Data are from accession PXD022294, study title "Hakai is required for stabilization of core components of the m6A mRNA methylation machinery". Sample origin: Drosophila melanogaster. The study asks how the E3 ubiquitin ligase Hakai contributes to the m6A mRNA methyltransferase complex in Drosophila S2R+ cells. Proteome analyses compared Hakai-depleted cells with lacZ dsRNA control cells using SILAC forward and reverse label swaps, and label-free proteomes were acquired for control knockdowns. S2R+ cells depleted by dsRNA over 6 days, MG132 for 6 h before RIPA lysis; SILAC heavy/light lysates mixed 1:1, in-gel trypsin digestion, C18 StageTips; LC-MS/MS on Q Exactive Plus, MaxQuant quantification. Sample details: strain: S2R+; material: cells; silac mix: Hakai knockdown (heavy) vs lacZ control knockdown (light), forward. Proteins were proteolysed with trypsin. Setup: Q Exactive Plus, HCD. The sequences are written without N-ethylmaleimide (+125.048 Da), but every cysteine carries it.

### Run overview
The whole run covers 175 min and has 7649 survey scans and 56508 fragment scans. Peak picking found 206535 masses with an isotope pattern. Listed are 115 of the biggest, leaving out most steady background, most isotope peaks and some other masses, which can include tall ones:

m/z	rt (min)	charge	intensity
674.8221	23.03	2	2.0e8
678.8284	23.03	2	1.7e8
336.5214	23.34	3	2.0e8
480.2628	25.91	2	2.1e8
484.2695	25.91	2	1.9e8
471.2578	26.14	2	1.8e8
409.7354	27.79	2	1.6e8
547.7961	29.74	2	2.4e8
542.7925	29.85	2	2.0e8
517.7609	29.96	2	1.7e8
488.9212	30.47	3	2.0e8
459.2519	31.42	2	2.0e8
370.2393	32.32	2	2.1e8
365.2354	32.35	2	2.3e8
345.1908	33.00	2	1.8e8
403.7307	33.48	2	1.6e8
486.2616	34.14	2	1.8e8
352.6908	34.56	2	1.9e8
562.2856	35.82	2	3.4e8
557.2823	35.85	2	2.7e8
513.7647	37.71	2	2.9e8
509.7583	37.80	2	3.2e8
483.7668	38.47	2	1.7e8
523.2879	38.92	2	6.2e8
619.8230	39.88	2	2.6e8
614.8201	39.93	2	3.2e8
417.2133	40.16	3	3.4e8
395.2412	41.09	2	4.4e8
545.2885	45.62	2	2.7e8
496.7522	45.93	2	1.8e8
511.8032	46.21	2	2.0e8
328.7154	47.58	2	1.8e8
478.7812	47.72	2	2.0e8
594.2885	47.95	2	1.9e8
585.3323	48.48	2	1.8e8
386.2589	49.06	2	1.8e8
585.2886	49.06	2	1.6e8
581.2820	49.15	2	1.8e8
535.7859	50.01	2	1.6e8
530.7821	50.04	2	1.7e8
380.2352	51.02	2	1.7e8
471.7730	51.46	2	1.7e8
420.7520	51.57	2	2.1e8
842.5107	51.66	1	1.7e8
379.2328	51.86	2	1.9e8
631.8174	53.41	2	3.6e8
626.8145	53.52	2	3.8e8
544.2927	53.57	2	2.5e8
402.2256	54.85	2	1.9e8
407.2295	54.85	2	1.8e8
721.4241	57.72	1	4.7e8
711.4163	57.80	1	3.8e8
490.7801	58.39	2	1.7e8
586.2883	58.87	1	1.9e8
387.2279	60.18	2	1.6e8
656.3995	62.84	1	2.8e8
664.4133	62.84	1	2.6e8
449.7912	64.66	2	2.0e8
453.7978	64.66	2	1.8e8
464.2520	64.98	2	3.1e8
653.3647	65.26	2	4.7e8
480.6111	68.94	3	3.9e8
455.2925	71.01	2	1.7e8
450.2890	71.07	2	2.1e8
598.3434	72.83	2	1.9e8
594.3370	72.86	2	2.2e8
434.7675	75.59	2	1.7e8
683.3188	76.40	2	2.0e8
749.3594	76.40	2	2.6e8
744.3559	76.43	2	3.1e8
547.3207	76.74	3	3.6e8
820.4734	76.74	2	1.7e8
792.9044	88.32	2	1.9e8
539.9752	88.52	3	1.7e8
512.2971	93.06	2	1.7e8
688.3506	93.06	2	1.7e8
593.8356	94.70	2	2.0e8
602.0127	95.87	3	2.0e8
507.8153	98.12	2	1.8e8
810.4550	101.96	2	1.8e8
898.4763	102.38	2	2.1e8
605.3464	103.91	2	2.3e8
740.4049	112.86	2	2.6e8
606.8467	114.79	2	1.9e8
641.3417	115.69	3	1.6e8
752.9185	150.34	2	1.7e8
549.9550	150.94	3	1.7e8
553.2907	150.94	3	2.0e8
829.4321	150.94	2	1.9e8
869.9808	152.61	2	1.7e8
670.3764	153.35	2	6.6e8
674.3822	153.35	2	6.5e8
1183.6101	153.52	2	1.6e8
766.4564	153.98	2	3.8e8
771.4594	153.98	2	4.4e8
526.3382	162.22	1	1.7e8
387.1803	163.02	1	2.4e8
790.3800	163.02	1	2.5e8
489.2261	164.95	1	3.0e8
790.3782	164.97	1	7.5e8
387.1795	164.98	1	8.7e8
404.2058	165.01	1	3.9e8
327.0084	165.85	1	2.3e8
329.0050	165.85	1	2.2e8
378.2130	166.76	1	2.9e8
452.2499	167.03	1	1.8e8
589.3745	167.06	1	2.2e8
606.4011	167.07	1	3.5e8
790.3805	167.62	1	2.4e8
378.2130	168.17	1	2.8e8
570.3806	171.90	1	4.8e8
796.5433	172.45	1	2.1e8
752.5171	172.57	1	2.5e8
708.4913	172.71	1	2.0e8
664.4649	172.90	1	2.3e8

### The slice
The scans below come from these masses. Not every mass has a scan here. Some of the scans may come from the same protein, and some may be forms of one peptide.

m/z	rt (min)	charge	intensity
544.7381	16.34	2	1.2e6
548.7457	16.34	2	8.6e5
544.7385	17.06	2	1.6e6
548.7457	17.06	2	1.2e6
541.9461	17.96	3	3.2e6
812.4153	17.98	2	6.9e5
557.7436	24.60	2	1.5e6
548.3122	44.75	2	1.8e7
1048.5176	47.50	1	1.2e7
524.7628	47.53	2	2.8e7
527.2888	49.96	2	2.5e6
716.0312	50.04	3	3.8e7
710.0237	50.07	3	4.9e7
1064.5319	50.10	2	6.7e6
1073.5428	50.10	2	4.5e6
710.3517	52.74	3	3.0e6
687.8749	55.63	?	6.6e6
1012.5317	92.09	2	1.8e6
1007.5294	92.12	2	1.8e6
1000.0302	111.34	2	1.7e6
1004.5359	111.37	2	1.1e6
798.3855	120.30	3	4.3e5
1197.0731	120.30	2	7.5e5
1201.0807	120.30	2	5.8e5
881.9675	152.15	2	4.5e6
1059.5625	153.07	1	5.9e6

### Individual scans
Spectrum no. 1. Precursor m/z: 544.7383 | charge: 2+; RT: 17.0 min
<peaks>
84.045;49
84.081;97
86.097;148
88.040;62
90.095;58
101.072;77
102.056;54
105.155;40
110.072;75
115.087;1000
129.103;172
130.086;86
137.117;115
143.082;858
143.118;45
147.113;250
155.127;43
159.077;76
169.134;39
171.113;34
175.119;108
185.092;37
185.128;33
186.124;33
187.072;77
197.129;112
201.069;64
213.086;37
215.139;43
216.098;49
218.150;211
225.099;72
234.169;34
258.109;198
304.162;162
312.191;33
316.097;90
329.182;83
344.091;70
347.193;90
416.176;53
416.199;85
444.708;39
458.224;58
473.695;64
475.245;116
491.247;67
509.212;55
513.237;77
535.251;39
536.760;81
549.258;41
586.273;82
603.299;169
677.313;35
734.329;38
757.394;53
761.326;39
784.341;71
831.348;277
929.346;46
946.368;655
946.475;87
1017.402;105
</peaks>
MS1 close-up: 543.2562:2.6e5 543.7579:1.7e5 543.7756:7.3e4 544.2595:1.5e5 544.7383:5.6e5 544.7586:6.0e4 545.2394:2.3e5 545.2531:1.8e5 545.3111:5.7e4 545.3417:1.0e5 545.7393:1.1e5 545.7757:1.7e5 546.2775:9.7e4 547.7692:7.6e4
Assigned peaks: 147.11 -> y1; 218.15 -> y2; 347.19 -> y3; 143.08 -> b2; 258.11 -> b3; 129.10 -> y1-H2O; 130.09 -> y1-NH3; 329.18 -> y3-H2O; 458.22 -> y4-NH3; 115.09 -> a2; 159.08 -> internal AD-CO; 187.07 -> internal AD; 316.10 -> internal DC-CO; 344.09 -> internal DC; 84.05 -> imm E-H2O; 84.08 -> imm K-NH3; 88.04 -> imm D; 101.07 -> imm Q; 102.06 -> imm E
Interpretation: AADCQQEAK
Confidence: 0.99
Lower-ranked matches: n/a

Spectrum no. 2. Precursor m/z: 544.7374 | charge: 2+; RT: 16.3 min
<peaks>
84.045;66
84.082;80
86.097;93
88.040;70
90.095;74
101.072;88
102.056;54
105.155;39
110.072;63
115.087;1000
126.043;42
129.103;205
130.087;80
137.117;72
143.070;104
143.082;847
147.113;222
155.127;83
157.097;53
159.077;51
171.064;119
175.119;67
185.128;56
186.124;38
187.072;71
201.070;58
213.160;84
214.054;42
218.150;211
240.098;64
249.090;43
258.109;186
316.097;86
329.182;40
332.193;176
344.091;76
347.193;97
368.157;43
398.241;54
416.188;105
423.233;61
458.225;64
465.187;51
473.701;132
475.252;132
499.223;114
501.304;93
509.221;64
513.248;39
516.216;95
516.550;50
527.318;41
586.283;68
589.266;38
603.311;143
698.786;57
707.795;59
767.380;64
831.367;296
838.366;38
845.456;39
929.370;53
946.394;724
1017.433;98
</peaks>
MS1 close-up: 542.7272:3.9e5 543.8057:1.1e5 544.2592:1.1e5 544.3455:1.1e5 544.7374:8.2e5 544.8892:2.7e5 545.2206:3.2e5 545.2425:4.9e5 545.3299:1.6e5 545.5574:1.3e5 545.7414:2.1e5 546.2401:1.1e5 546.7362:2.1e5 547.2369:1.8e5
The same precursor as scan 1. The peaks in common include scan 1's b2, b3, y1, y2 and y3.
Assigned peaks: 147.11 -> y1; 218.15 -> y2; 347.19 -> y3; 475.25 -> y4; 603.31 -> y5; 831.37 -> y6; 416.19 -> y6^2; 946.39 -> y7; 473.70 -> y7^2; 1017.43 -> y8; 509.22 -> y8^2; 143.08 -> b2; 258.11 -> b3; 129.10 -> y1-H2O; 130.09 -> y1-NH3; 329.18 -> y3-H2O; 458.23 -> y4-NH3; 586.28 -> y5-NH3; 929.37 -> y7-NH3; 465.19 -> y7-NH3^2; 240.10 -> b3-H2O; 115.09 -> a2; 159.08 -> internal AD-CO; 187.07 -> internal AD; 316.10 -> internal DC-CO; 344.09 -> internal DC; 84.05 -> imm E-H2O; 84.08 -> imm K-NH3; 88.04 -> imm D; 101.07 -> imm Q; 102.06 -> imm E
Interpretation: AADCQQEAK
Confidence: 0.99
Lower-ranked matches: n/a

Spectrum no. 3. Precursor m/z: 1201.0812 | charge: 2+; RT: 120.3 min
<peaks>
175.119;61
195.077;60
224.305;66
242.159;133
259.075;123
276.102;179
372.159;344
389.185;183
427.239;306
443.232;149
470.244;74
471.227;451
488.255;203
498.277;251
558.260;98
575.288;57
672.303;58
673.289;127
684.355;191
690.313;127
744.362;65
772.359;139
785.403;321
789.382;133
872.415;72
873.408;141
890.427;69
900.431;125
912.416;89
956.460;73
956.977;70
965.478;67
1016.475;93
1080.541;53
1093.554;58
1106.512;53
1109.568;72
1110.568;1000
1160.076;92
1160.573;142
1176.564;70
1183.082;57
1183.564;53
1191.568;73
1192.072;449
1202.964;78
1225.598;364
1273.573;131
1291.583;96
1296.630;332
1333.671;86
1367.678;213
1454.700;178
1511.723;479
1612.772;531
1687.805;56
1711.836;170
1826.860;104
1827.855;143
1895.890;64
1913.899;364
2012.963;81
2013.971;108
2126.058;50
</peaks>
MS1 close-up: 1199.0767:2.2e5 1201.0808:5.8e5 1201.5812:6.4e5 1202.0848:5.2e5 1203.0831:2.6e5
Assigned peaks: 242.16 -> y2; 427.24 -> y4; 498.28 -> y5; 684.36 -> y6; 785.40 -> y7; 900.43 -> y8; 1110.57 -> y10; 1225.60 -> y11; 1296.63 -> y12; 1367.68 -> y13; 1454.70 -> y14; 1511.72 -> y15; 1612.77 -> y16; 1711.84 -> y17; 1826.86 -> y18; 1913.90 -> y19; 2012.96 -> y20; 2126.06 -> y21; 276.10 -> b2; 389.19 -> b3; 488.26 -> b4; 575.29 -> b5; 690.31 -> b6; 789.38 -> b7; 890.43 -> b8; 1176.56 -> b12; 1291.58 -> b13; 1895.89 -> y19-H2O; 259.08 -> b2-NH3; 372.16 -> b3-NH3; 470.24 -> b4-H2O; 471.23 -> b4-NH3; 558.26 -> b5-NH3; 672.30 -> b6-H2O; 673.29 -> b6-NH3; 772.36 -> b7-NH3; 872.42 -> b8-H2O; 873.41 -> b8-NH3; 1016.48 -> b10-H2O; 1273.57 -> b13-H2O; 1192.07 -> p-H2O^2; 1827.86 -> y18 M+1; 2013.97 -> y20 M+1
Interpretation: QM(ox)LVSDVTGSAADPLDTWAGQSK(+8)
Confidence: 0.99
Lower-ranked matches: n/a

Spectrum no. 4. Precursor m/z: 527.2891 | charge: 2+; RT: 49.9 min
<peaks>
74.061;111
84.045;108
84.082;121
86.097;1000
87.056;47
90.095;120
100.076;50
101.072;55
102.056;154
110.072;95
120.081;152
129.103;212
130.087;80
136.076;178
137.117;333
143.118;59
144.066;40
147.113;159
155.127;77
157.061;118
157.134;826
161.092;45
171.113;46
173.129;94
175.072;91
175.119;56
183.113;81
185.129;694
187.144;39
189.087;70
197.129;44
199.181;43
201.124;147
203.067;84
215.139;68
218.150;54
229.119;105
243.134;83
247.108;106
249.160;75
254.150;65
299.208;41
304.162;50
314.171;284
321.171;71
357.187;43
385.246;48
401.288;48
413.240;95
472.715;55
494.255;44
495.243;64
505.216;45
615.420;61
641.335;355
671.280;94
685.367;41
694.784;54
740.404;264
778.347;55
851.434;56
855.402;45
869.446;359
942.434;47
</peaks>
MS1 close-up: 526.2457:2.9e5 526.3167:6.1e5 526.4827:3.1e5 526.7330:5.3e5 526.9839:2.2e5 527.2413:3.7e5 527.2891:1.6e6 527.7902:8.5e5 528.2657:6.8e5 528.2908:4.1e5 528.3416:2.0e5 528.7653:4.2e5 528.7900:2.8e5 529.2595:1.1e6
Assigned peaks: 155.13 -> y1; 357.19 -> y3; 641.34 -> y6; 321.17 -> y6^2; 740.40 -> y7; 869.45 -> y8; 185.13 -> b2; 314.17 -> b3; 413.24 -> b4; 137.12 -> y1-H2O; 851.43 -> y8-H2O; 157.13 -> a2; 385.25 -> a4; 143.12 -> internal LG-CO; 171.11 -> internal LG; 175.07 -> internal SD-CO; 201.12 -> internal EV-CO; 203.07 -> internal SD; 215.14 -> internal LE-CO; 229.12 -> internal EV; 243.13 -> internal LE; 84.05 -> imm E-H2O; 86.10 -> imm L/I; 87.06 -> imm N; 102.06 -> imm E
Interpretation: ALEVLGNSDK(+8)
Confidence: 0.99
Lower-ranked matches: n/a

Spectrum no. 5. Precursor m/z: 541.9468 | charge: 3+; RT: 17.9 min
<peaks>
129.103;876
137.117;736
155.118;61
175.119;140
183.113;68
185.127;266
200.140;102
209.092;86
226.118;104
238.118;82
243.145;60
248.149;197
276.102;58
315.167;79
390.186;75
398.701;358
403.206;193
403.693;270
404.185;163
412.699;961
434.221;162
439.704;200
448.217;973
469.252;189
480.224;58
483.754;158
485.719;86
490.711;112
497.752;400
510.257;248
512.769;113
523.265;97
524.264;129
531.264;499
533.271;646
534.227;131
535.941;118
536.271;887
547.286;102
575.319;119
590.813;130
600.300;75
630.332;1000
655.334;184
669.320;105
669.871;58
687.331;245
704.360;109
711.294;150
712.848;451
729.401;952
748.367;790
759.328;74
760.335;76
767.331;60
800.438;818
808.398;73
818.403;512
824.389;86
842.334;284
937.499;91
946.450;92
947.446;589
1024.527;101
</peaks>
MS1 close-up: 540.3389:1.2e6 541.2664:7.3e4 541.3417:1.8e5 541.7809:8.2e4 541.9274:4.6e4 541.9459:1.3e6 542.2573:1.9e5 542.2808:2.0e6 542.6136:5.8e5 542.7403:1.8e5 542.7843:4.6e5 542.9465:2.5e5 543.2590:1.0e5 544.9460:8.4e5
Assigned peaks: 175.12 -> y1; 403.21 -> y3; 531.26 -> y4; 630.33 -> y5; 729.40 -> y6; 800.44 -> y7; 937.50 -> y8; 469.25 -> y8^2; 1024.53 -> y9; 512.77 -> y9^2; 590.81 -> y11^2; 655.33 -> y12^2; 712.85 -> y13^2; 748.37 -> y14^2; 200.14 -> b2; 315.17 -> b3; 600.30 -> b6; 687.33 -> b7; 824.39 -> b8; 412.70 -> b8^2; 448.22 -> b9^2; 497.75 -> b10^2; 547.29 -> b11^2; 183.11 -> b2-NH3; 669.32 -> b7-H2O; 403.69 -> b8-H2O^2; 404.19 -> b8-NH3^2; 439.70 -> b9-NH3^2; 535.94 -> p-H2O^3; 536.27 -> p-NH3^3
Interpretation: KADEGVSHAVVQNNR
Confidence: 0.99
Lower-ranked matches: n/a

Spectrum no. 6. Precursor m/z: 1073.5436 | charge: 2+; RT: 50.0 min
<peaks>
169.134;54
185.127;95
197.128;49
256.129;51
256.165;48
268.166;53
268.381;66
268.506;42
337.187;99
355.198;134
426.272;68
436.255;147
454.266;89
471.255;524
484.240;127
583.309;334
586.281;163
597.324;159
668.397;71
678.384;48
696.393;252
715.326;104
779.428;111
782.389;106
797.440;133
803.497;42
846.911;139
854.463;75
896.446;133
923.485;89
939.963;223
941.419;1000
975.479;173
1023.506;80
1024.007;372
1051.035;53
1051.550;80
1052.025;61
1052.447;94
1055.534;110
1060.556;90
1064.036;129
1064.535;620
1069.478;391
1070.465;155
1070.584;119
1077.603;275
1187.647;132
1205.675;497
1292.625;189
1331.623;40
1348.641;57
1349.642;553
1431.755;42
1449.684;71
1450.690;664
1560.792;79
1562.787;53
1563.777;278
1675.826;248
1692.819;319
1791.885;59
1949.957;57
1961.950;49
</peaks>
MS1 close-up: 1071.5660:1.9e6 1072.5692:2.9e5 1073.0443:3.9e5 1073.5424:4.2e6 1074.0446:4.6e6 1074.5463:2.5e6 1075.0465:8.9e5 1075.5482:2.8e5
Assigned peaks: 185.13 -> y1; 256.17 -> y2; 471.26 -> y4; 586.28 -> y5; 715.33 -> y6; 941.42 -> y8; 1069.48 -> y9; 1292.63 -> y11; 1349.64 -> y12; 1450.69 -> y13; 1563.78 -> y14; 782.39 -> y14^2; 1692.82 -> y15; 846.91 -> y15^2; 1791.89 -> y16; 896.45 -> y16^2; 939.96 -> y17^2; 1949.96 -> y18; 975.48 -> y18^2; 1024.01 -> y19^2; 197.13 -> b2; 268.17 -> b3; 355.20 -> b4; 454.27 -> b5; 583.31 -> b6; 696.39 -> b7; 797.44 -> b8; 854.46 -> b9; 1077.60 -> b11; 1431.76 -> b14; 1560.79 -> b15; 1675.83 -> b16; 1961.95 -> b19; 1052.45 -> y9-NH3; 1331.62 -> y12-H2O; 337.19 -> b4-H2O; 436.26 -> b5-H2O; 678.38 -> b7-H2O; 779.43 -> b8-H2O; 923.49 -> b10-H2O; 1187.65 -> b12-H2O; 169.13 -> a2; 426.27 -> a5; 668.40 -> a7; 1064.54 -> p-H2O^2; 256.13 -> internal PAS; 484.24 -> internal PASVE; 597.32 -> internal PASVEI
Interpretation: VPASVEITGSK(+8)QPEEDTNAR(+10)
Confidence: 0.99
Lower-ranked matches: n/a

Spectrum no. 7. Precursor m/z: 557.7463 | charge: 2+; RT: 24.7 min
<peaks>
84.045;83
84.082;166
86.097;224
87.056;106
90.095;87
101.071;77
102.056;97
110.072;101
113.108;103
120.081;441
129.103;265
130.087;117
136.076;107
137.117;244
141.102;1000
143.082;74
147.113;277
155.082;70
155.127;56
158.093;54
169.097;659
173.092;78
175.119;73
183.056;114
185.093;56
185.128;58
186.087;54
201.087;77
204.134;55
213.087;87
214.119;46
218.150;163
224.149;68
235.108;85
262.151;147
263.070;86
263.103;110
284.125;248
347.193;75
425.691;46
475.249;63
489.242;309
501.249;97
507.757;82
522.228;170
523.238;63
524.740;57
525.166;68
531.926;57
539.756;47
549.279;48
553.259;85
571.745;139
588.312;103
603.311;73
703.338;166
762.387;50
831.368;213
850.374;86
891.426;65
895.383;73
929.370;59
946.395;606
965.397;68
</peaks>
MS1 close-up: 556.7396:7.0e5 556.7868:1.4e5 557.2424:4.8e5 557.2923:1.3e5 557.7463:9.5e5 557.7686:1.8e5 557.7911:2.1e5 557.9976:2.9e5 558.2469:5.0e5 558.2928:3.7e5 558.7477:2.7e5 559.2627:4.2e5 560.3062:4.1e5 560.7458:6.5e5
Compared with scan 1, this peptide measures about 26.02 Da heavier. Shared peaks include that scan's y1, y2 and y3. Shifted by that mass: that scan's b2 to 169.10, b3 to 284.13.
Assigned peaks: 147.11 -> y1; 218.15 -> y2; 347.19 -> y3; 475.25 -> y4; 603.31 -> y5; 831.37 -> y6; 946.40 -> y7; 169.10 -> b2; 284.13 -> b3; 129.10 -> y1-H2O; 130.09 -> y1-NH3; 929.37 -> y7-NH3; 141.10 -> a2; 84.05 -> imm E-H2O; 84.08 -> imm K-NH3; 101.07 -> imm Q; 102.06 -> imm E
Interpretation: (+26)-AADCQQEAK
Confidence: 0.60
Lower-ranked matches: n/a

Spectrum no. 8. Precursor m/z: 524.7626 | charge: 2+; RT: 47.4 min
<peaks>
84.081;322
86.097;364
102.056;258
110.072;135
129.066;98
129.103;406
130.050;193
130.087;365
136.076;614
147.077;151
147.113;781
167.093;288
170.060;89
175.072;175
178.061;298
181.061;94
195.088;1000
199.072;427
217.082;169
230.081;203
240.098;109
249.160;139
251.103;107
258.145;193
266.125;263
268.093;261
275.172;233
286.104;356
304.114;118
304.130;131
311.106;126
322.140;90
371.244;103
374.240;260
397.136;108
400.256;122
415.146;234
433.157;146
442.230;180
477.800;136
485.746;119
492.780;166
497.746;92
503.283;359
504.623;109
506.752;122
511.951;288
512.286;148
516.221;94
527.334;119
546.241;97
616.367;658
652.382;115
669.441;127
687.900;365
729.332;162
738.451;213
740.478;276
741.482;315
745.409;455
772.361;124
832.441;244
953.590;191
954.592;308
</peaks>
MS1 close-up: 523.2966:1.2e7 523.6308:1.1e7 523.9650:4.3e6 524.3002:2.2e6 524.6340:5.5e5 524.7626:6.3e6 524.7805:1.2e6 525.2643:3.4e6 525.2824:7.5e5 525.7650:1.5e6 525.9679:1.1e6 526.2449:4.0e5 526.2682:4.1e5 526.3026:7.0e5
Assigned peaks: 147.11 -> y1; 275.17 -> y2; 374.24 -> y3; 503.28 -> y4; 616.37 -> y5; 745.41 -> y6; 832.44 -> y7; 130.05 -> b1; 217.08 -> b2; 304.11 -> b3; 433.16 -> b4; 546.24 -> b5; 129.10 -> y1-H2O; 130.09 -> y1-NH3; 258.15 -> y2-NH3; 199.07 -> b2-H2O; 286.10 -> b3-H2O; 415.15 -> b4-H2O; 102.06 -> a1; 84.08 -> imm K-NH3; 86.10 -> imm L/I
Interpretation: (ac)-SSSELEVQK
Confidence: 0.99
Lower-ranked matches: n/a
Apparently also in the isolation window: GHASYVGGVALRPGVK/3 at m/z 523.30, with 195.09 -> b2; 266.13 -> b3; 400.26 -> y4; 516.22 -> b5; 669.44 -> y6; 729.33 -> b8; 740.48 -> y7; 953.59 -> y10

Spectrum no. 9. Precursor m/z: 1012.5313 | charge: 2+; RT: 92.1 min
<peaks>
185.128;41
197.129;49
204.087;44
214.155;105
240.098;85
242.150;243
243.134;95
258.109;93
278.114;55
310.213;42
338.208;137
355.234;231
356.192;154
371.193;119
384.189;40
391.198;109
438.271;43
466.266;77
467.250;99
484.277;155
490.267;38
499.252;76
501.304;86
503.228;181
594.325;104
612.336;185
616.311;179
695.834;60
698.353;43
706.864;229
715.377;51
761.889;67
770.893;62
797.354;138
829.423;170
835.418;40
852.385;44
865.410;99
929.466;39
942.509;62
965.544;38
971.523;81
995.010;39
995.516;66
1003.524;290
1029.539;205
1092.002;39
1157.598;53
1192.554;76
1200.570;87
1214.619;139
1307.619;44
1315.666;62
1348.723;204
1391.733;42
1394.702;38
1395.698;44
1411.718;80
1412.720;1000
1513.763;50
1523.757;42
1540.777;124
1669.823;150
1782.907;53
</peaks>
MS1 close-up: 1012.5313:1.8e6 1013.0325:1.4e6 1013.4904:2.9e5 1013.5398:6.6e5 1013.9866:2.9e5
Assigned peaks: 185.13 -> y1; 356.19 -> y4; 503.23 -> y5; 616.31 -> y6; 715.38 -> y7; 829.42 -> y8; 942.51 -> y9; 1029.54 -> y10; 1157.60 -> y11; 1214.62 -> y12; 1315.67 -> y13; 1412.72 -> y14; 706.86 -> y14^2; 1540.78 -> y15; 770.89 -> y15^2; 1669.82 -> y16; 835.42 -> y16^2; 242.15 -> b2; 355.23 -> b3; 484.28 -> b4; 612.34 -> b5; 995.52 -> b9; 1782.91 -> b17; 698.35 -> y7-NH3; 965.54 -> y10-CH4SO; 1348.72 -> y14-CH4SO; 1394.70 -> y14-H2O; 1395.70 -> y14-NH3; 1523.76 -> y15-NH3; 761.89 -> y15-H2O^2; 338.21 -> b3-NH3; 466.27 -> b4-H2O; 467.25 -> b4-NH3; 594.33 -> b5-H2O; 214.16 -> a2; 1003.52 -> p-H2O^2; 240.10 -> internal EQ-H2O; 243.13 -> internal IE; 258.11 -> internal EQ; 371.19 -> internal IEQ; 384.19 -> internal QPTG
Interpretation: QLIEQPTGQSINVIM(ox)GGGR(+10)
Confidence: 0.99
Lower-ranked matches: n/a

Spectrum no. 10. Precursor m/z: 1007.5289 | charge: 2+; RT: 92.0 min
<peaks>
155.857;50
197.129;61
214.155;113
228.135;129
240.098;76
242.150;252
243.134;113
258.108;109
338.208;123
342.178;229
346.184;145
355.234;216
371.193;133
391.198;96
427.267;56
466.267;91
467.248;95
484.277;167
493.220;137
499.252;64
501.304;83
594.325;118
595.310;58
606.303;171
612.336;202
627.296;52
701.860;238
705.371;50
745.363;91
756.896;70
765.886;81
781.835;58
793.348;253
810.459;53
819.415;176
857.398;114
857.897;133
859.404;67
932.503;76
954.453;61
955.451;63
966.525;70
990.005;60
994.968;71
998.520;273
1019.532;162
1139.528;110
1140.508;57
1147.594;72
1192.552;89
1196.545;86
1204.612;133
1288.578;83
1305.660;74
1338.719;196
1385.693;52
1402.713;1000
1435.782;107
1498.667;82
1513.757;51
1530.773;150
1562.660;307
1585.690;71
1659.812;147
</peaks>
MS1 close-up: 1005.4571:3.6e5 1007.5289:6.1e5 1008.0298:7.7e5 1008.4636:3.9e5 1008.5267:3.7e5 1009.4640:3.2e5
Relative to scan 9, this peptide measures about 10.00 Da lighter. Shared peaks include scan 9's b2, b3, b4 and b5. Shifted by that mass: scan 9's y4 to 346.18, y5 to 493.22, y6 to 606.30, y7 to 705.37, y8 to 819.42.
Assigned peaks: 346.18 -> y4; 493.22 -> y5; 606.30 -> y6; 705.37 -> y7; 819.42 -> y8; 932.50 -> y9; 1019.53 -> y10; 1147.59 -> y11; 1204.61 -> y12; 1305.66 -> y13; 1402.71 -> y14; 701.86 -> y14^2; 1530.77 -> y15; 765.89 -> y15^2; 1659.81 -> y16; 242.15 -> b2; 355.23 -> b3; 484.28 -> b4; 612.34 -> b5; 1338.72 -> y14-CH4SO; 1385.69 -> y14-NH3; 1513.76 -> y15-NH3; 338.21 -> b3-NH3; 466.27 -> b4-H2O; 467.25 -> b4-NH3; 594.33 -> b5-H2O; 595.31 -> b5-NH3; 214.16 -> a2; 998.52 -> p-H2O^2; 228.14 -> internal IN; 240.10 -> internal EQ-H2O; 243.13 -> internal IE; 258.11 -> internal EQ; 371.19 -> internal IEQ
Interpretation: QLIEQPTGQSINVIM(ox)GGGR
Confidence: 0.99
Lower-ranked matches: n/a

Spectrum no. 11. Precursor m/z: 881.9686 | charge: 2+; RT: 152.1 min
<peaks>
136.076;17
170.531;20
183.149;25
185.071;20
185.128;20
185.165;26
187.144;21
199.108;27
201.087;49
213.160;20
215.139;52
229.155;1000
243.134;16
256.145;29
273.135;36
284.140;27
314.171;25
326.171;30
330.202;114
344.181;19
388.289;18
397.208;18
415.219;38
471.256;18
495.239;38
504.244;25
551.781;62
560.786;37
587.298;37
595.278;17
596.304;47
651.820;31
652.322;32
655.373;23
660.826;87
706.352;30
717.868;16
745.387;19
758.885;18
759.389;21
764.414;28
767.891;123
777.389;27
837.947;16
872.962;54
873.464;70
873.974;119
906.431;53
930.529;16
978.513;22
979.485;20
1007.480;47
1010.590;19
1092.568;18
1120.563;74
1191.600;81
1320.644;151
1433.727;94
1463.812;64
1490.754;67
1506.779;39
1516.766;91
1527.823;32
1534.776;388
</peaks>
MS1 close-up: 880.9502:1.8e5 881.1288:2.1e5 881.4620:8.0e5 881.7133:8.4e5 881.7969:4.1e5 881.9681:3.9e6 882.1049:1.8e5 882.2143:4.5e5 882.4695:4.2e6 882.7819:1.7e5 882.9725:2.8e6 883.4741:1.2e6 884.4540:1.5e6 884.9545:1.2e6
Assigned peaks: 229.16 -> y2; 330.20 -> y3; 706.35 -> b6; 777.39 -> b7; 906.43 -> b8; 1007.48 -> b9; 504.24 -> b9^2; 1120.56 -> b10; 560.79 -> b10^2; 1191.60 -> b11; 596.30 -> b11^2; 1320.64 -> b12; 660.83 -> b12^2; 1433.73 -> b13; 1534.78 -> b14; 767.89 -> b14^2; 495.24 -> b9-H2O^2; 551.78 -> b10-H2O^2; 587.30 -> b11-H2O^2; 651.82 -> b12-H2O^2; 1516.77 -> b14-H2O; 758.89 -> b14-H2O^2; 979.49 -> a9; 1092.57 -> a10; 1506.78 -> a14; 872.96 -> p-H2O^2; 185.13 -> internal IA; 187.14 -> internal TL-CO; 199.11 -> internal TP; 201.09 -> internal AE; 215.14 -> internal TL; 243.13 -> internal EL; 314.17 -> internal IAE; 326.17 -> internal ETL-H2O; 344.18 -> internal ETL; 415.22 -> internal IAET; 652.32 -> b12-H2O^2 M+1; 759.39 -> b14-H2O^2 M+1; 873.46 -> p-H2O^2 M+1
Interpretation: FRDSSIAETLAELTPI
Confidence: 0.99
Lower-ranked matches: n/a

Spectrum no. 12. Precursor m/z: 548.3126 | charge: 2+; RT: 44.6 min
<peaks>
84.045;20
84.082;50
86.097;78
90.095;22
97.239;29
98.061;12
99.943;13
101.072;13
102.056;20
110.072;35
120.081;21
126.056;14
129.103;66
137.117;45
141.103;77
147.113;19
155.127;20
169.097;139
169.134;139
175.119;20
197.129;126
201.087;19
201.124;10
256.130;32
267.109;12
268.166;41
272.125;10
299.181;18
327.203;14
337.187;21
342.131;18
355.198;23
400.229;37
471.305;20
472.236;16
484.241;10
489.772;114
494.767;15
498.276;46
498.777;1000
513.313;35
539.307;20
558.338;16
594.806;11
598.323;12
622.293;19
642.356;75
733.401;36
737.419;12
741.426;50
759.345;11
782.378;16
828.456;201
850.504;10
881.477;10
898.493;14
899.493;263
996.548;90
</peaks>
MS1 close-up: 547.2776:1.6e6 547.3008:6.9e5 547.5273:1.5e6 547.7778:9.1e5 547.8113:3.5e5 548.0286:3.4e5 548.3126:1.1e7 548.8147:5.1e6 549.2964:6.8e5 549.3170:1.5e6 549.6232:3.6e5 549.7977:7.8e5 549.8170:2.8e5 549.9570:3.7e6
Against scan 6, the neutral mass is about 1050.46 Da lighter. Recurring here: scan 6's b2, b3 and b4. Shifted by that mass: scan 6's y12 to 299.18 (y3 here), y13 to 400.23 (y4 here), y14 to 513.31 (y5 here), y15 to 642.36 (y6 here), y16 to 741.43 (y7 here).
Assigned peaks: 155.13 -> y1; 299.18 -> y3; 400.23 -> y4; 513.31 -> y5; 642.36 -> y6; 741.43 -> y7; 828.46 -> y8; 899.49 -> y9; 996.55 -> y10; 498.78 -> y10^2; 197.13 -> b2; 268.17 -> b3; 355.20 -> b4; 137.12 -> y1-H2O; 881.48 -> y9-H2O; 489.77 -> y10-H2O^2; 337.19 -> b4-H2O; 169.13 -> a2; 327.20 -> a4; 539.31 -> p-H2O^2; 141.10 -> internal PA-CO; 169.10 -> internal PA; 256.13 -> internal PAS; 484.24 -> internal PASVE; 84.05 -> imm E-H2O; 86.10 -> imm L/I; 102.06 -> imm E
Interpretation: VPASVEITGSK(+8)
Confidence: 0.99
Lower-ranked matches: n/a

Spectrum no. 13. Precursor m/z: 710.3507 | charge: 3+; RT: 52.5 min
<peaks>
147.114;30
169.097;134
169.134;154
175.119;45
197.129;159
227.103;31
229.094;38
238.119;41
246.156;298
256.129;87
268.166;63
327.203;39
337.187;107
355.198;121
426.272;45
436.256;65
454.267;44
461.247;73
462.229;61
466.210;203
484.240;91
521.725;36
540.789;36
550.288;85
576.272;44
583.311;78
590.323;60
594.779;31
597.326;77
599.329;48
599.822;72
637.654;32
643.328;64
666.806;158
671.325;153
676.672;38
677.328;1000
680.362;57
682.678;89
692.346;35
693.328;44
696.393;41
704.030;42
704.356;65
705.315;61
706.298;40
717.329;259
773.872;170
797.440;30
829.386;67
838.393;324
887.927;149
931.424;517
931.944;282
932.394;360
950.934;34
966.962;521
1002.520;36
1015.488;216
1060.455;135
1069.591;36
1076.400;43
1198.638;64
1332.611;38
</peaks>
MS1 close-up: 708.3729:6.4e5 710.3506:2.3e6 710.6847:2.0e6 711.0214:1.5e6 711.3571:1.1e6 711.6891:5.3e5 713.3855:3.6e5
Relative to scan 6, this peptide measures about 17.04 Da lighter. Shared peaks include that scan's b2, b3, b4, b5, b6, b7 and b8. Shifted by that mass, divided by the ion's charge: scan 6's y12 to 1332.61, y14^2 to 773.87, y15^2 to 838.39, y16^2 to 887.93, y18^2 to 966.96.
Assigned peaks: 175.12 -> y1; 246.16 -> y2; 461.25 -> y4; 576.27 -> y5; 705.32 -> y6; 466.21 -> y8^2; 1060.46 -> y9; 594.78 -> y10^2; 1332.61 -> y12; 666.81 -> y12^2; 717.33 -> y13^2; 773.87 -> y14^2; 838.39 -> y15^2; 887.93 -> y16^2; 966.96 -> y18^2; 1015.49 -> y19^2; 677.33 -> y19^3; 197.13 -> b2; 268.17 -> b3; 355.20 -> b4; 454.27 -> b5; 583.31 -> b6; 696.39 -> b7; 797.44 -> b8; 1069.59 -> b11; 1198.64 -> b12; 599.82 -> b12^2; 521.73 -> y9-H2O^2; 829.39 -> y15-H2O^2; 337.19 -> b4-H2O; 436.26 -> b5-H2O; 169.13 -> a2; 327.20 -> a4; 426.27 -> a5; 169.10 -> internal PA; 227.10 -> internal Q(deam)P; 238.12 -> internal PAS-H2O; 256.13 -> internal PAS; 484.24 -> internal KQ(deam)PE; 597.33 -> internal PASVEI
Interpretation: VPASVEITGSKQ(deam)PEEDTNAR
Confidence: 0.99
Lower-ranked matches: n/a

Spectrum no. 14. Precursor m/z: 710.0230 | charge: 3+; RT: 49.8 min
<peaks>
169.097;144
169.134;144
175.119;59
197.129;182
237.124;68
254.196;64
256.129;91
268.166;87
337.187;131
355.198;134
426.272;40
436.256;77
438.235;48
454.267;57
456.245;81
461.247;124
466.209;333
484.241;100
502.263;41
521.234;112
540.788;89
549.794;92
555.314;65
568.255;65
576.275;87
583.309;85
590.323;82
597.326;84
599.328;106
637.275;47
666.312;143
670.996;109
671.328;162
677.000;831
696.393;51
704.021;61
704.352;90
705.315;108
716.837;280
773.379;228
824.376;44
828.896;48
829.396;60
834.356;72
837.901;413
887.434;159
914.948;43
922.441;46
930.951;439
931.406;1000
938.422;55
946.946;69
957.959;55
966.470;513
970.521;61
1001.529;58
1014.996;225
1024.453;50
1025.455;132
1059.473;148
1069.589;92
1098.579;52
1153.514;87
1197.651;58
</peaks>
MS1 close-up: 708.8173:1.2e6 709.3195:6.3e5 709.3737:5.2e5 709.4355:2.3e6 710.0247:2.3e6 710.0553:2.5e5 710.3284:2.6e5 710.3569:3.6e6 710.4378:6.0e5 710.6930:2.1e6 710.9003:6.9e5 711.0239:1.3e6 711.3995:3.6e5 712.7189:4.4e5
Against scan 13, the neutral mass is about 0.98 Da lighter. Recurring here: scan 13's b6, b7, b11, y1, y4, y5, y6 and y8^2. Shifted by that mass, divided by the ion's charge: scan 13's b12 to 1197.65, b12^2 to 599.33, y9 to 1059.47, y12^2 to 666.31, y13^2 to 716.84.
Assigned peaks: 175.12 -> y1; 461.25 -> y4; 576.28 -> y5; 705.32 -> y6; 834.36 -> y7; 931.41 -> y8; 466.21 -> y8^2; 1059.47 -> y9; 666.31 -> y12^2; 716.84 -> y13^2; 773.38 -> y14^2; 837.90 -> y15^2; 887.43 -> y16^2; 930.95 -> y17^2; 966.47 -> y18^2; 1015.00 -> y19^2; 677.00 -> y19^3; 197.13 -> b2; 268.17 -> b3; 355.20 -> b4; 454.27 -> b5; 583.31 -> b6; 696.39 -> b7; 1069.59 -> b11; 1197.65 -> b12; 599.33 -> b12^2; 521.23 -> y9-H2O^2; 828.90 -> y15-H2O^2; 922.44 -> y17-NH3^2; 957.96 -> y18-NH3^2; 337.19 -> b4-H2O; 436.26 -> b5-H2O; 590.32 -> b12-H2O^2; 169.13 -> a2; 426.27 -> a5; 555.31 -> a6; 704.02 -> p-H2O^3; 704.35 -> p-NH3^3; 169.10 -> internal PA; 256.13 -> internal PAS; 484.24 -> internal PASVE; 597.33 -> internal PASVEI; 829.40 -> y15-H2O^2 M+1
Interpretation: VPASVEITGSKQPEEDTNAR
Confidence: 0.99
Lower-ranked matches: n/a

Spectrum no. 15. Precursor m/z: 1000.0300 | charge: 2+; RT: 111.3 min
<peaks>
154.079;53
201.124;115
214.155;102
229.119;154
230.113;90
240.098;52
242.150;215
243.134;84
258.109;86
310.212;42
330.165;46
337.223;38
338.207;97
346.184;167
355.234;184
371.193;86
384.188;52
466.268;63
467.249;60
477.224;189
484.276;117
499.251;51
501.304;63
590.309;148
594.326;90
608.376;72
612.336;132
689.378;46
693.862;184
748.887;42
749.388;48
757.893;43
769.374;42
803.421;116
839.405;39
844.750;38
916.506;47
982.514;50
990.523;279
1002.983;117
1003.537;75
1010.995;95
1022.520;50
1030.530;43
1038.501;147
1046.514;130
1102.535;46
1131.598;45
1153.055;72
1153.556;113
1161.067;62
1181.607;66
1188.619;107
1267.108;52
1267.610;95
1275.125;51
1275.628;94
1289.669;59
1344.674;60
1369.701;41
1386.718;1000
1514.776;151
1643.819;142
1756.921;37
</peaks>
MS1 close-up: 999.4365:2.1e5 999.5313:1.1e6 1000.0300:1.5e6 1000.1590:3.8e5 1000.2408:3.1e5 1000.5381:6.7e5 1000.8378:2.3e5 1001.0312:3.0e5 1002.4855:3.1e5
Assigned peaks: 346.18 -> y4; 477.22 -> y5; 590.31 -> y6; 689.38 -> y7; 803.42 -> y8; 916.51 -> y9; 1003.54 -> y10; 1131.60 -> y11; 1188.62 -> y12; 1289.67 -> y13; 1386.72 -> y14; 693.86 -> y14^2; 1514.78 -> y15; 757.89 -> y15^2; 1643.82 -> y16; 242.15 -> b2; 355.23 -> b3; 484.28 -> b4; 612.34 -> b5; 1369.70 -> y14-NH3; 748.89 -> y15-H2O^2; 337.22 -> b3-H2O; 338.21 -> b3-NH3; 466.27 -> b4-H2O; 467.25 -> b4-NH3; 594.33 -> b5-H2O; 214.16 -> a2; 990.52 -> p-H2O^2; 201.12 -> internal SI; 230.11 -> internal EQ-CO; 240.10 -> internal EQ-H2O; 243.13 -> internal IE; 258.11 -> internal EQ; 371.19 -> internal IEQ; 384.19 -> internal QPTG; 749.39 -> y15-H2O^2 M+1
Interpretation: QLIEQPTGQSINVIMGGGR at M+1
Confidence: 0.99
Lower-ranked matches: n/a

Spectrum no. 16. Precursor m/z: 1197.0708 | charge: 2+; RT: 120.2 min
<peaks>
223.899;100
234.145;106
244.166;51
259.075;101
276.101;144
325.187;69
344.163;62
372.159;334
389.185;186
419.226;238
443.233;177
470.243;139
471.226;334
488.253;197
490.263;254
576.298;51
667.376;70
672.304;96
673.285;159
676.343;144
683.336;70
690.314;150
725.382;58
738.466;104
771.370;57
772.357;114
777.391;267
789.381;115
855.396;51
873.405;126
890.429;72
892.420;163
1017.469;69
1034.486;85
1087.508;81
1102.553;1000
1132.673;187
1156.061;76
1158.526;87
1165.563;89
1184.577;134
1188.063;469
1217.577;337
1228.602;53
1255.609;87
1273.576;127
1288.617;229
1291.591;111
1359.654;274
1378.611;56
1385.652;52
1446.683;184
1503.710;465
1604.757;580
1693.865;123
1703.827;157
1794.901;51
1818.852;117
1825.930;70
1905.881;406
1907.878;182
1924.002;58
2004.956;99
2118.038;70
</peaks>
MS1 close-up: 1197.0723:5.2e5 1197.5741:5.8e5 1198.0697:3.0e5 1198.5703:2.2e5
Relative to scan 3, this peptide measures about 8.02 Da lighter. The peaks in common include that scan's b2, b3, b4, b6, b7, b8 and b13. Shifted by that mass: scan 3's y2 to 234.15, y4 to 419.23, y5 to 490.26, y6 to 676.34, y7 to 777.39.
Assigned peaks: 234.15 -> y2; 419.23 -> y4; 490.26 -> y5; 676.34 -> y6; 777.39 -> y7; 892.42 -> y8; 1102.55 -> y10; 1217.58 -> y11; 1288.62 -> y12; 1359.65 -> y13; 1446.68 -> y14; 1503.71 -> y15; 1604.76 -> y16; 1703.83 -> y17; 1818.85 -> y18; 1905.88 -> y19; 2004.96 -> y20; 2118.04 -> y21; 276.10 -> b2; 389.19 -> b3; 488.25 -> b4; 690.31 -> b6; 789.38 -> b7; 890.43 -> b8; 1034.49 -> b10; 1291.59 -> b13; 259.08 -> b2-NH3; 325.19 -> b3-CH4SO; 372.16 -> b3-NH3; 470.24 -> b4-H2O; 471.23 -> b4-NH3; 672.30 -> b6-H2O; 673.29 -> b6-NH3; 725.38 -> b7-CH4SO; 771.37 -> b7-H2O; 772.36 -> b7-NH3; 873.41 -> b8-NH3; 1087.51 -> b11-H2O; 1273.58 -> b13-H2O; 1188.06 -> p-H2O^2
Interpretation: QM(ox)LVSDVTGSAADPLDTWAGQSK
Confidence: 0.99
Lower-ranked matches: n/a

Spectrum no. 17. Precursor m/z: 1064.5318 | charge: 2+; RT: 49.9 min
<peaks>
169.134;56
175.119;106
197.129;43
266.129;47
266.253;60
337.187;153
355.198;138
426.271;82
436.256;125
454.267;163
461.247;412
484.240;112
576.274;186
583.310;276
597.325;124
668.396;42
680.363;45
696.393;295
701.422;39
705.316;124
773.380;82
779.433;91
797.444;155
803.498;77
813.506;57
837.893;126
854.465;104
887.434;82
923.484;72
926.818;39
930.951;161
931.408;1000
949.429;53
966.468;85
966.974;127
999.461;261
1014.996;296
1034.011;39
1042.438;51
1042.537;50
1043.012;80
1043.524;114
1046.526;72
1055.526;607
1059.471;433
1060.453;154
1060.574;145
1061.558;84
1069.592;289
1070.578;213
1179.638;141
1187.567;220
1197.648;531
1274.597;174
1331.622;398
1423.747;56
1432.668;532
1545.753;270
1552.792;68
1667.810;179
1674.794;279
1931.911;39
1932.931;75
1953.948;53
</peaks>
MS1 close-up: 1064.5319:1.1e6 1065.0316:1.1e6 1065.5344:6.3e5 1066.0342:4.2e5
Same neutral mass as scan 14, at another charge and at about the same time. Recurring here: scan 14's y8, y9, y14^2, y15^2, y16^2, y17^2, y18^2 and y19^2.
Assigned peaks: 175.12 -> y1; 461.25 -> y4; 576.27 -> y5; 705.32 -> y6; 931.41 -> y8; 1059.47 -> y9; 1187.57 -> y10; 1274.60 -> y11; 1331.62 -> y12; 1432.67 -> y13; 1545.75 -> y14; 773.38 -> y14^2; 1674.79 -> y15; 837.89 -> y15^2; 887.43 -> y16^2; 930.95 -> y17^2; 966.47 -> y18^2; 1015.00 -> y19^2; 197.13 -> b2; 355.20 -> b4; 454.27 -> b5; 583.31 -> b6; 696.39 -> b7; 797.44 -> b8; 854.47 -> b9; 1069.59 -> b11; 1197.65 -> b12; 1423.75 -> b14; 1552.79 -> b15; 1667.81 -> b16; 1953.95 -> b19; 1042.44 -> y9-NH3; 337.19 -> b4-H2O; 436.26 -> b5-H2O; 779.43 -> b8-H2O; 923.48 -> b10-H2O; 1179.64 -> b12-H2O; 169.13 -> a2; 426.27 -> a5; 668.40 -> a7; 1055.53 -> p-H2O^2; 484.24 -> internal PASVE; 597.33 -> internal PASVEI; 966.97 -> y18^2 M+1
Interpretation: VPASVEITGSKQPEEDTNAR
Confidence: 0.99
Lower-ranked matches: n/a

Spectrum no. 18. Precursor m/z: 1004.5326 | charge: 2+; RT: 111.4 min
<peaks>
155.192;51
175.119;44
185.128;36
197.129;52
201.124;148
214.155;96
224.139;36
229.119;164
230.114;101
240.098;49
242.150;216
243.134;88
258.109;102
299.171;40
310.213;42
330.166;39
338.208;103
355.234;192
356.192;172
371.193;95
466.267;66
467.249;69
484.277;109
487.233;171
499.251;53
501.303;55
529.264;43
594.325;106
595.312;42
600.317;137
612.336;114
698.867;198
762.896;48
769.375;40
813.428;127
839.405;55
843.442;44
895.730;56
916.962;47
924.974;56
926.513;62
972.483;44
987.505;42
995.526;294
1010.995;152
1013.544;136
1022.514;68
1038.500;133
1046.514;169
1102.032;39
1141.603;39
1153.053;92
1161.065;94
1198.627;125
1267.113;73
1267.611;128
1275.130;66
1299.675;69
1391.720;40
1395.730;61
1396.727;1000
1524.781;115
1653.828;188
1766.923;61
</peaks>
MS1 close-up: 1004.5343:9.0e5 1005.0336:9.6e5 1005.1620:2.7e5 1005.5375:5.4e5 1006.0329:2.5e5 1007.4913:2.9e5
Relative to scan 9, the neutral mass is about 16.00 Da lighter. Recurring here: that scan's b2, b3, b4, b5, b9, y1 and y4. Moved by the same mass: that scan's b17 to 1766.92, y5 to 487.23, y6 to 600.32, y8 to 813.43, y9 to 926.51.
Assigned peaks: 185.13 -> y1; 299.17 -> y3; 356.19 -> y4; 487.23 -> y5; 600.32 -> y6; 813.43 -> y8; 926.51 -> y9; 1013.54 -> y10; 1141.60 -> y11; 1198.63 -> y12; 1299.68 -> y13; 1396.73 -> y14; 698.87 -> y14^2; 1524.78 -> y15; 762.90 -> y15^2; 1653.83 -> y16; 242.15 -> b2; 355.23 -> b3; 484.28 -> b4; 612.34 -> b5; 995.53 -> b9; 1766.92 -> b17; 224.14 -> b2-H2O; 338.21 -> b3-NH3; 466.27 -> b4-H2O; 467.25 -> b4-NH3; 594.33 -> b5-H2O; 595.31 -> b5-NH3; 1391.72 -> b13-NH3; 214.16 -> a2; 201.12 -> internal SI; 230.11 -> internal EQ-CO; 240.10 -> internal EQ-H2O; 243.13 -> internal IE; 258.11 -> internal EQ; 371.19 -> internal IEQ
Interpretation: QLIEQPTGQSINVIMGGGR(+10)
Confidence: 0.99
Lower-ranked matches: n/a

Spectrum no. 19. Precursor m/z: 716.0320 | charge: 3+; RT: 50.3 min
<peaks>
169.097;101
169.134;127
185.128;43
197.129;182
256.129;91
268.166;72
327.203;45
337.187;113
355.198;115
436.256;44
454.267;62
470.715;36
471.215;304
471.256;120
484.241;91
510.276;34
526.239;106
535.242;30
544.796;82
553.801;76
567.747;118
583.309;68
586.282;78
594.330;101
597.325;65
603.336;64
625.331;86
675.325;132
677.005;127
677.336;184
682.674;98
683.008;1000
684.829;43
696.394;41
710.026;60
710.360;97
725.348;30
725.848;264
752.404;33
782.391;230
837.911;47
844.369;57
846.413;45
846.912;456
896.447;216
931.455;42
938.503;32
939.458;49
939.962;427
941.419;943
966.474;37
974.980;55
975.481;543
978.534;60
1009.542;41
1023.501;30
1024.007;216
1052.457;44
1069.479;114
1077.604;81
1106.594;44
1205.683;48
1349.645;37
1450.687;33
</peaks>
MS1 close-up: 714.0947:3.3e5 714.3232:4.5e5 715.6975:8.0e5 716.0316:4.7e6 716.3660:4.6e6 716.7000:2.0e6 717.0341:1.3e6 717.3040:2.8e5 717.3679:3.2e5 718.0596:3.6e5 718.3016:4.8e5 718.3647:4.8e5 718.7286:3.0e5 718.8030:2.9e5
Same neutral mass as scan 6, in a different charge state and at about the same time. Recurring here: scan 6's y12, y13, y14^2, y15^2, y16^2, y17^2, y18^2 and y19^2.
Assigned peaks: 185.13 -> y1; 471.26 -> y4; 586.28 -> y5; 844.37 -> y7; 941.42 -> y8; 471.22 -> y8^2; 1069.48 -> y9; 535.24 -> y9^2; 1349.65 -> y12; 675.33 -> y12^2; 1450.69 -> y13; 725.85 -> y13^2; 782.39 -> y14^2; 846.91 -> y15^2; 896.45 -> y16^2; 939.96 -> y17^2; 975.48 -> y18^2; 1024.01 -> y19^2; 683.01 -> y19^3; 197.13 -> b2; 268.17 -> b3; 355.20 -> b4; 454.27 -> b5; 583.31 -> b6; 696.39 -> b7; 1077.60 -> b11; 603.34 -> b12^2; 1052.46 -> y9-NH3; 526.24 -> y9-H2O^2; 837.91 -> y15-H2O^2; 931.46 -> y17-NH3^2; 966.47 -> y18-H2O^2; 337.19 -> b4-H2O; 436.26 -> b5-H2O; 594.33 -> b12-H2O^2; 169.13 -> a2; 327.20 -> a4; 710.03 -> p-H2O^3; 710.36 -> p-NH3^3; 169.10 -> internal PA; 256.13 -> internal PAS; 484.24 -> internal PASVE; 597.33 -> internal PASVEI
Interpretation: VPASVEITGSK(+8)QPEEDTNAR(+10)
Confidence: 0.99
Lower-ranked matches: n/a

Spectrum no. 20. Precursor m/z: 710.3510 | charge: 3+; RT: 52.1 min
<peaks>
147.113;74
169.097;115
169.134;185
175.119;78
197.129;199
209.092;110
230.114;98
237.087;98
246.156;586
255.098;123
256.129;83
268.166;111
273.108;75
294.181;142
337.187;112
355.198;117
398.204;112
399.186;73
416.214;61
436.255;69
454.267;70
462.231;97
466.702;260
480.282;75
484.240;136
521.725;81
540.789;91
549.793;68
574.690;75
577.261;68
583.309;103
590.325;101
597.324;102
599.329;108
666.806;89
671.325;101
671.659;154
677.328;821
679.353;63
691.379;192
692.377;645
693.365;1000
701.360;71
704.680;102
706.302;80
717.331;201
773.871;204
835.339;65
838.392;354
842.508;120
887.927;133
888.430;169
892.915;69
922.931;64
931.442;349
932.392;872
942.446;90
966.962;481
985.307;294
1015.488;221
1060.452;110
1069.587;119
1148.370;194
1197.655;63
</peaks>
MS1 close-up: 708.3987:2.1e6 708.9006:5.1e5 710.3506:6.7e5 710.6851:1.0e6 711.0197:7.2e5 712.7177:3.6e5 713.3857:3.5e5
The same precursor as scan 13 and at about the same time. A modification may sit on another residue here, which would move the fragments between the two sites. The peaks in common include scan 13's y12^2, y13^2, y14^2, y15^2, y16^2, y18^2, y19^2 and y19^3.
Assigned peaks: 175.12 -> y1; 246.16 -> y2; 462.23 -> y4; 577.26 -> y5; 706.30 -> y6; 835.34 -> y7; 932.39 -> y8; 466.70 -> y8^2; 1060.45 -> y9; 666.81 -> y12^2; 717.33 -> y13^2; 773.87 -> y14^2; 838.39 -> y15^2; 887.93 -> y16^2; 931.44 -> y17^2; 966.96 -> y18^2; 1015.49 -> y19^2; 677.33 -> y19^3; 197.13 -> b2; 268.17 -> b3; 355.20 -> b4; 454.27 -> b5; 583.31 -> b6; 1069.59 -> b11; 1197.66 -> b12; 599.33 -> b12^2; 942.45 -> b18^2; 521.73 -> y9-H2O^2; 922.93 -> y17-NH3^2; 337.19 -> b4-H2O; 436.26 -> b5-H2O; 590.33 -> b12-H2O^2; 169.13 -> a2; 704.68 -> p-NH3^3; 169.10 -> internal PA; 256.13 -> internal PAS; 484.24 -> internal PASVE; 597.32 -> internal PASVEI; 888.43 -> y16^2 M+1
Interpretation: VPASVEITGSKQPEEDTN(deam)AR
Confidence: 0.99
Lower-ranked matches: n/a

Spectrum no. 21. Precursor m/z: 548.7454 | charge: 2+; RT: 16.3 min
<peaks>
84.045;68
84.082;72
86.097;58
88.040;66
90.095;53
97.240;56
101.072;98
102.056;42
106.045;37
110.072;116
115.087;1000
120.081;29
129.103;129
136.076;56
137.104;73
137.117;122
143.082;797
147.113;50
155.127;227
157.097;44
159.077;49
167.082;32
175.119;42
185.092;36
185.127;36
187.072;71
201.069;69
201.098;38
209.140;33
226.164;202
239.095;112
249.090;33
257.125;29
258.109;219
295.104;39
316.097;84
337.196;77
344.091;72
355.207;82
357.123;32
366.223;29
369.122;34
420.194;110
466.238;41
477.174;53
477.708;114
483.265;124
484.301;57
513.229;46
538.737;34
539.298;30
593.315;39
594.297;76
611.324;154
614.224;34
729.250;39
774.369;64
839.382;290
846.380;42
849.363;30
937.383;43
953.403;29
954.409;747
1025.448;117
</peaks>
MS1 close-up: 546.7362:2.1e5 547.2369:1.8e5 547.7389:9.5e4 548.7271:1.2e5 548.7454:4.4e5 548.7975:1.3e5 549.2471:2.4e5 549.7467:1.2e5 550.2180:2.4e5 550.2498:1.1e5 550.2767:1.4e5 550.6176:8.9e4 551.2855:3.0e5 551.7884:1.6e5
Compared with scan 1, this peptide measures about 8.01 Da heavier. Shared peaks include that scan's b2 and b3. Moved by the same mass: scan 1's y1 to 155.13, y2 to 226.16, y3 to 355.21.
Assigned peaks: 155.13 -> y1; 226.16 -> y2; 355.21 -> y3; 483.27 -> y4; 611.32 -> y5; 839.38 -> y6; 420.19 -> y6^2; 954.41 -> y7; 477.71 -> y7^2; 1025.45 -> y8; 513.23 -> y8^2; 143.08 -> b2; 258.11 -> b3; 614.22 -> b5; 137.12 -> y1-H2O; 209.14 -> y2-NH3; 337.20 -> y3-H2O; 466.24 -> y4-NH3; 593.32 -> y5-H2O; 594.30 -> y5-NH3; 937.38 -> y7-NH3; 115.09 -> a2; 159.08 -> internal AD-CO; 187.07 -> internal AD; 257.13 -> internal QQ; 316.10 -> internal DC-CO; 344.09 -> internal DC; 357.12 -> internal CQ; 84.05 -> imm E-H2O; 88.04 -> imm D; 101.07 -> imm Q; 102.06 -> imm E
Interpretation: AADCQQEAK(+8)
Confidence: 0.99
Lower-ranked matches: n/a

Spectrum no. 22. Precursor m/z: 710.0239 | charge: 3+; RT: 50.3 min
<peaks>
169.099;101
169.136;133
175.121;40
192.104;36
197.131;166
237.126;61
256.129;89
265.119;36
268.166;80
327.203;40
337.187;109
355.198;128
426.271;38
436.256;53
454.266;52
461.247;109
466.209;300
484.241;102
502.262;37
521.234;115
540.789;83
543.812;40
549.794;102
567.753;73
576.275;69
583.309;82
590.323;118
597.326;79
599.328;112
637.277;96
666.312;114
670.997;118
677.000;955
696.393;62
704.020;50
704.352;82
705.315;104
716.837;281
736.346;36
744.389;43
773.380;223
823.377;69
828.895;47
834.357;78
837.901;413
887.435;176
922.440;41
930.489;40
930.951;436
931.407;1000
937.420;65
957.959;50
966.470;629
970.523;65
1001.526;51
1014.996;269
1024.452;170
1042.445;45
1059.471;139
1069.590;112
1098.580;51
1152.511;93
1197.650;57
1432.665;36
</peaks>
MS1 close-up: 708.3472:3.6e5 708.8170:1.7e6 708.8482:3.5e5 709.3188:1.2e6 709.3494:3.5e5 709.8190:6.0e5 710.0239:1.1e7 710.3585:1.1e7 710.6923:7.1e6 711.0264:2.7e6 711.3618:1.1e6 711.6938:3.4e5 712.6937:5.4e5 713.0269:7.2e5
Same neutral mass as scan 17, in a different charge state and at about the same time. Recurring here: scan 17's y9, y13, y14^2, y15^2, y16^2, y17^2, y18^2 and y19^2.
Assigned peaks: 175.12 -> y1; 461.25 -> y4; 576.28 -> y5; 705.32 -> y6; 834.36 -> y7; 931.41 -> y8; 466.21 -> y8^2; 1059.47 -> y9; 666.31 -> y12^2; 1432.67 -> y13; 716.84 -> y13^2; 773.38 -> y14^2; 837.90 -> y15^2; 887.44 -> y16^2; 930.95 -> y17^2; 966.47 -> y18^2; 1015.00 -> y19^2; 677.00 -> y19^3; 197.13 -> b2; 268.17 -> b3; 355.20 -> b4; 454.27 -> b5; 583.31 -> b6; 696.39 -> b7; 1069.59 -> b11; 1197.65 -> b12; 599.33 -> b12^2; 1042.45 -> y9-NH3; 521.23 -> y9-H2O^2; 828.90 -> y15-H2O^2; 922.44 -> y17-NH3^2; 957.96 -> y18-NH3^2; 337.19 -> b4-H2O; 436.26 -> b5-H2O; 590.32 -> b12-H2O^2; 169.14 -> a2; 327.20 -> a4; 426.27 -> a5; 704.02 -> p-H2O^3; 704.35 -> p-NH3^3; 169.10 -> internal PA; 256.13 -> internal PAS; 484.24 -> internal PASVE; 597.33 -> internal PASVEI
Interpretation: VPASVEITGSKQPEEDTNAR
Confidence: 0.99
Lower-ranked matches: n/a

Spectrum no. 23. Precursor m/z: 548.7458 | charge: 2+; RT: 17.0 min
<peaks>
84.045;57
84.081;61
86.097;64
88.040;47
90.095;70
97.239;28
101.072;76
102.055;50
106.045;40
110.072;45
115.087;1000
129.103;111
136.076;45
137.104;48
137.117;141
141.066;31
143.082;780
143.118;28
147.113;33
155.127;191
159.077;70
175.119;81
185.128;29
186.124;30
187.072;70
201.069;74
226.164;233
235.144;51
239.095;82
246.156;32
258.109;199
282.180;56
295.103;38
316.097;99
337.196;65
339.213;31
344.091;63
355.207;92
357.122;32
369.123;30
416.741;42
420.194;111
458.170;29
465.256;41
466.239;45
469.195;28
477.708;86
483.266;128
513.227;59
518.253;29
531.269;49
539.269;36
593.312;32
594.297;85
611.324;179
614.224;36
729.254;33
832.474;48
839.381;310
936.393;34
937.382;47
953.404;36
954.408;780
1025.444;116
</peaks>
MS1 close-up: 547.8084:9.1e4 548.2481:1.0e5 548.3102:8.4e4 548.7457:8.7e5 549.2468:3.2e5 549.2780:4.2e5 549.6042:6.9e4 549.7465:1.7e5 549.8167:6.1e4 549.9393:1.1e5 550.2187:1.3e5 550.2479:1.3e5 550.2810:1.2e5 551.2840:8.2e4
Same precursor as scan 21. Recurring here: that scan's y4, y5, y6, y6^2, y7, y7^2, y8 and y8^2.
Assigned peaks: 155.13 -> y1; 226.16 -> y2; 355.21 -> y3; 483.27 -> y4; 611.32 -> y5; 839.38 -> y6; 420.19 -> y6^2; 954.41 -> y7; 477.71 -> y7^2; 1025.44 -> y8; 513.23 -> y8^2; 143.08 -> b2; 258.11 -> b3; 614.22 -> b5; 137.12 -> y1-H2O; 337.20 -> y3-H2O; 465.26 -> y4-H2O; 466.24 -> y4-NH3; 593.31 -> y5-H2O; 594.30 -> y5-NH3; 936.39 -> y7-H2O; 937.38 -> y7-NH3; 469.20 -> y7-NH3^2; 115.09 -> a2; 159.08 -> internal AD-CO; 187.07 -> internal AD; 316.10 -> internal DC-CO; 344.09 -> internal DC; 357.12 -> internal CQ; 84.05 -> imm E-H2O; 88.04 -> imm D; 101.07 -> imm Q; 102.06 -> imm E
Interpretation: AADCQQEAK(+8)
Confidence: 0.99
Lower-ranked matches: n/a

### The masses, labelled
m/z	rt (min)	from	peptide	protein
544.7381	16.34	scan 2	AADCQQEAK	PpD3
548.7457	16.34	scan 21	AADCQQEAK(+8)	PpD3
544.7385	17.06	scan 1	AADCQQEAK	PpD3
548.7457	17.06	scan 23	AADCQQEAK(+8)	PpD3
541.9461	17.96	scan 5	KADEGVSHAVVQNNR	alkaline phosphatase (A8E6R0)
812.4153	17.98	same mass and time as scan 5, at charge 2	KADEGVSHAVVQNNR	alkaline phosphatase (A8E6R0)
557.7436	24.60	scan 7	(+26)-AADCQQEAK (uncertain)	PpD3, if the peptide is right
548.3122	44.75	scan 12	VPASVEITGSK(+8)	PpD3
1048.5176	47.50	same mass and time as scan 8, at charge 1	(ac)-SSSELEVQK	PpD3
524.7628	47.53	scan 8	(ac)-SSSELEVQK	PpD3
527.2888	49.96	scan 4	ALEVLGNSDK(+8)	alkaline phosphatase (A8E6R0)
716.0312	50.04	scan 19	VPASVEITGSK(+8)QPEEDTNAR(+10)	PpD3
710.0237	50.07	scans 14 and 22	VPASVEITGSKQPEEDTNAR	PpD3
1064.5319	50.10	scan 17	VPASVEITGSKQPEEDTNAR	PpD3
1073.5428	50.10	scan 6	VPASVEITGSK(+8)QPEEDTNAR(+10)	PpD3
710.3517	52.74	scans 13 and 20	VPASVEITGSKQ(deam)PEEDTNAR	PpD3
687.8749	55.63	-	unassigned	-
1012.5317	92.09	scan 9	QLIEQPTGQSINVIM(ox)GGGR(+10)	alkaline phosphatase (A8E6R0)
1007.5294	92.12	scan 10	QLIEQPTGQSINVIM(ox)GGGR	alkaline phosphatase (A8E6R0)
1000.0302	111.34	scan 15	QLIEQPTGQSINVIMGGGR at M+1	alkaline phosphatase (A8E6R0)
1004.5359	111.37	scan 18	QLIEQPTGQSINVIMGGGR(+10)	alkaline phosphatase (A8E6R0)
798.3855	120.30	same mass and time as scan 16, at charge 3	QM(ox)LVSDVTGSAADPLDTWAGQSK	alkaline phosphatase (A8E6R0)
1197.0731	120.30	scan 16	QM(ox)LVSDVTGSAADPLDTWAGQSK	alkaline phosphatase (A8E6R0)
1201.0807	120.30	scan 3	QM(ox)LVSDVTGSAADPLDTWAGQSK(+8)	alkaline phosphatase (A8E6R0)
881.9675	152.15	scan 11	FRDSSIAETLAELTPI	alkaline phosphatase (A8E6R0)
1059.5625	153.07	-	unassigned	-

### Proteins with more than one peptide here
- Scans 1, 2, 6, 8, 12, 13, 14, 17, 19, 20, 21, 22 and 23: 4 peptides of protein-serine/threonine phosphatase (PpD3, Q9VH81). These scans cover residues 2-39 of its 520 residues. Scan 7 may belong here too.
- Scans 3, 4, 5, 9, 10, 11, 15, 16 and 18: 5 peptides of alkaline phosphatase (CG16771, A8E6R0). These scans cover residues 285-326, 339-353, 398-407 and 581-596 of its 596 residues.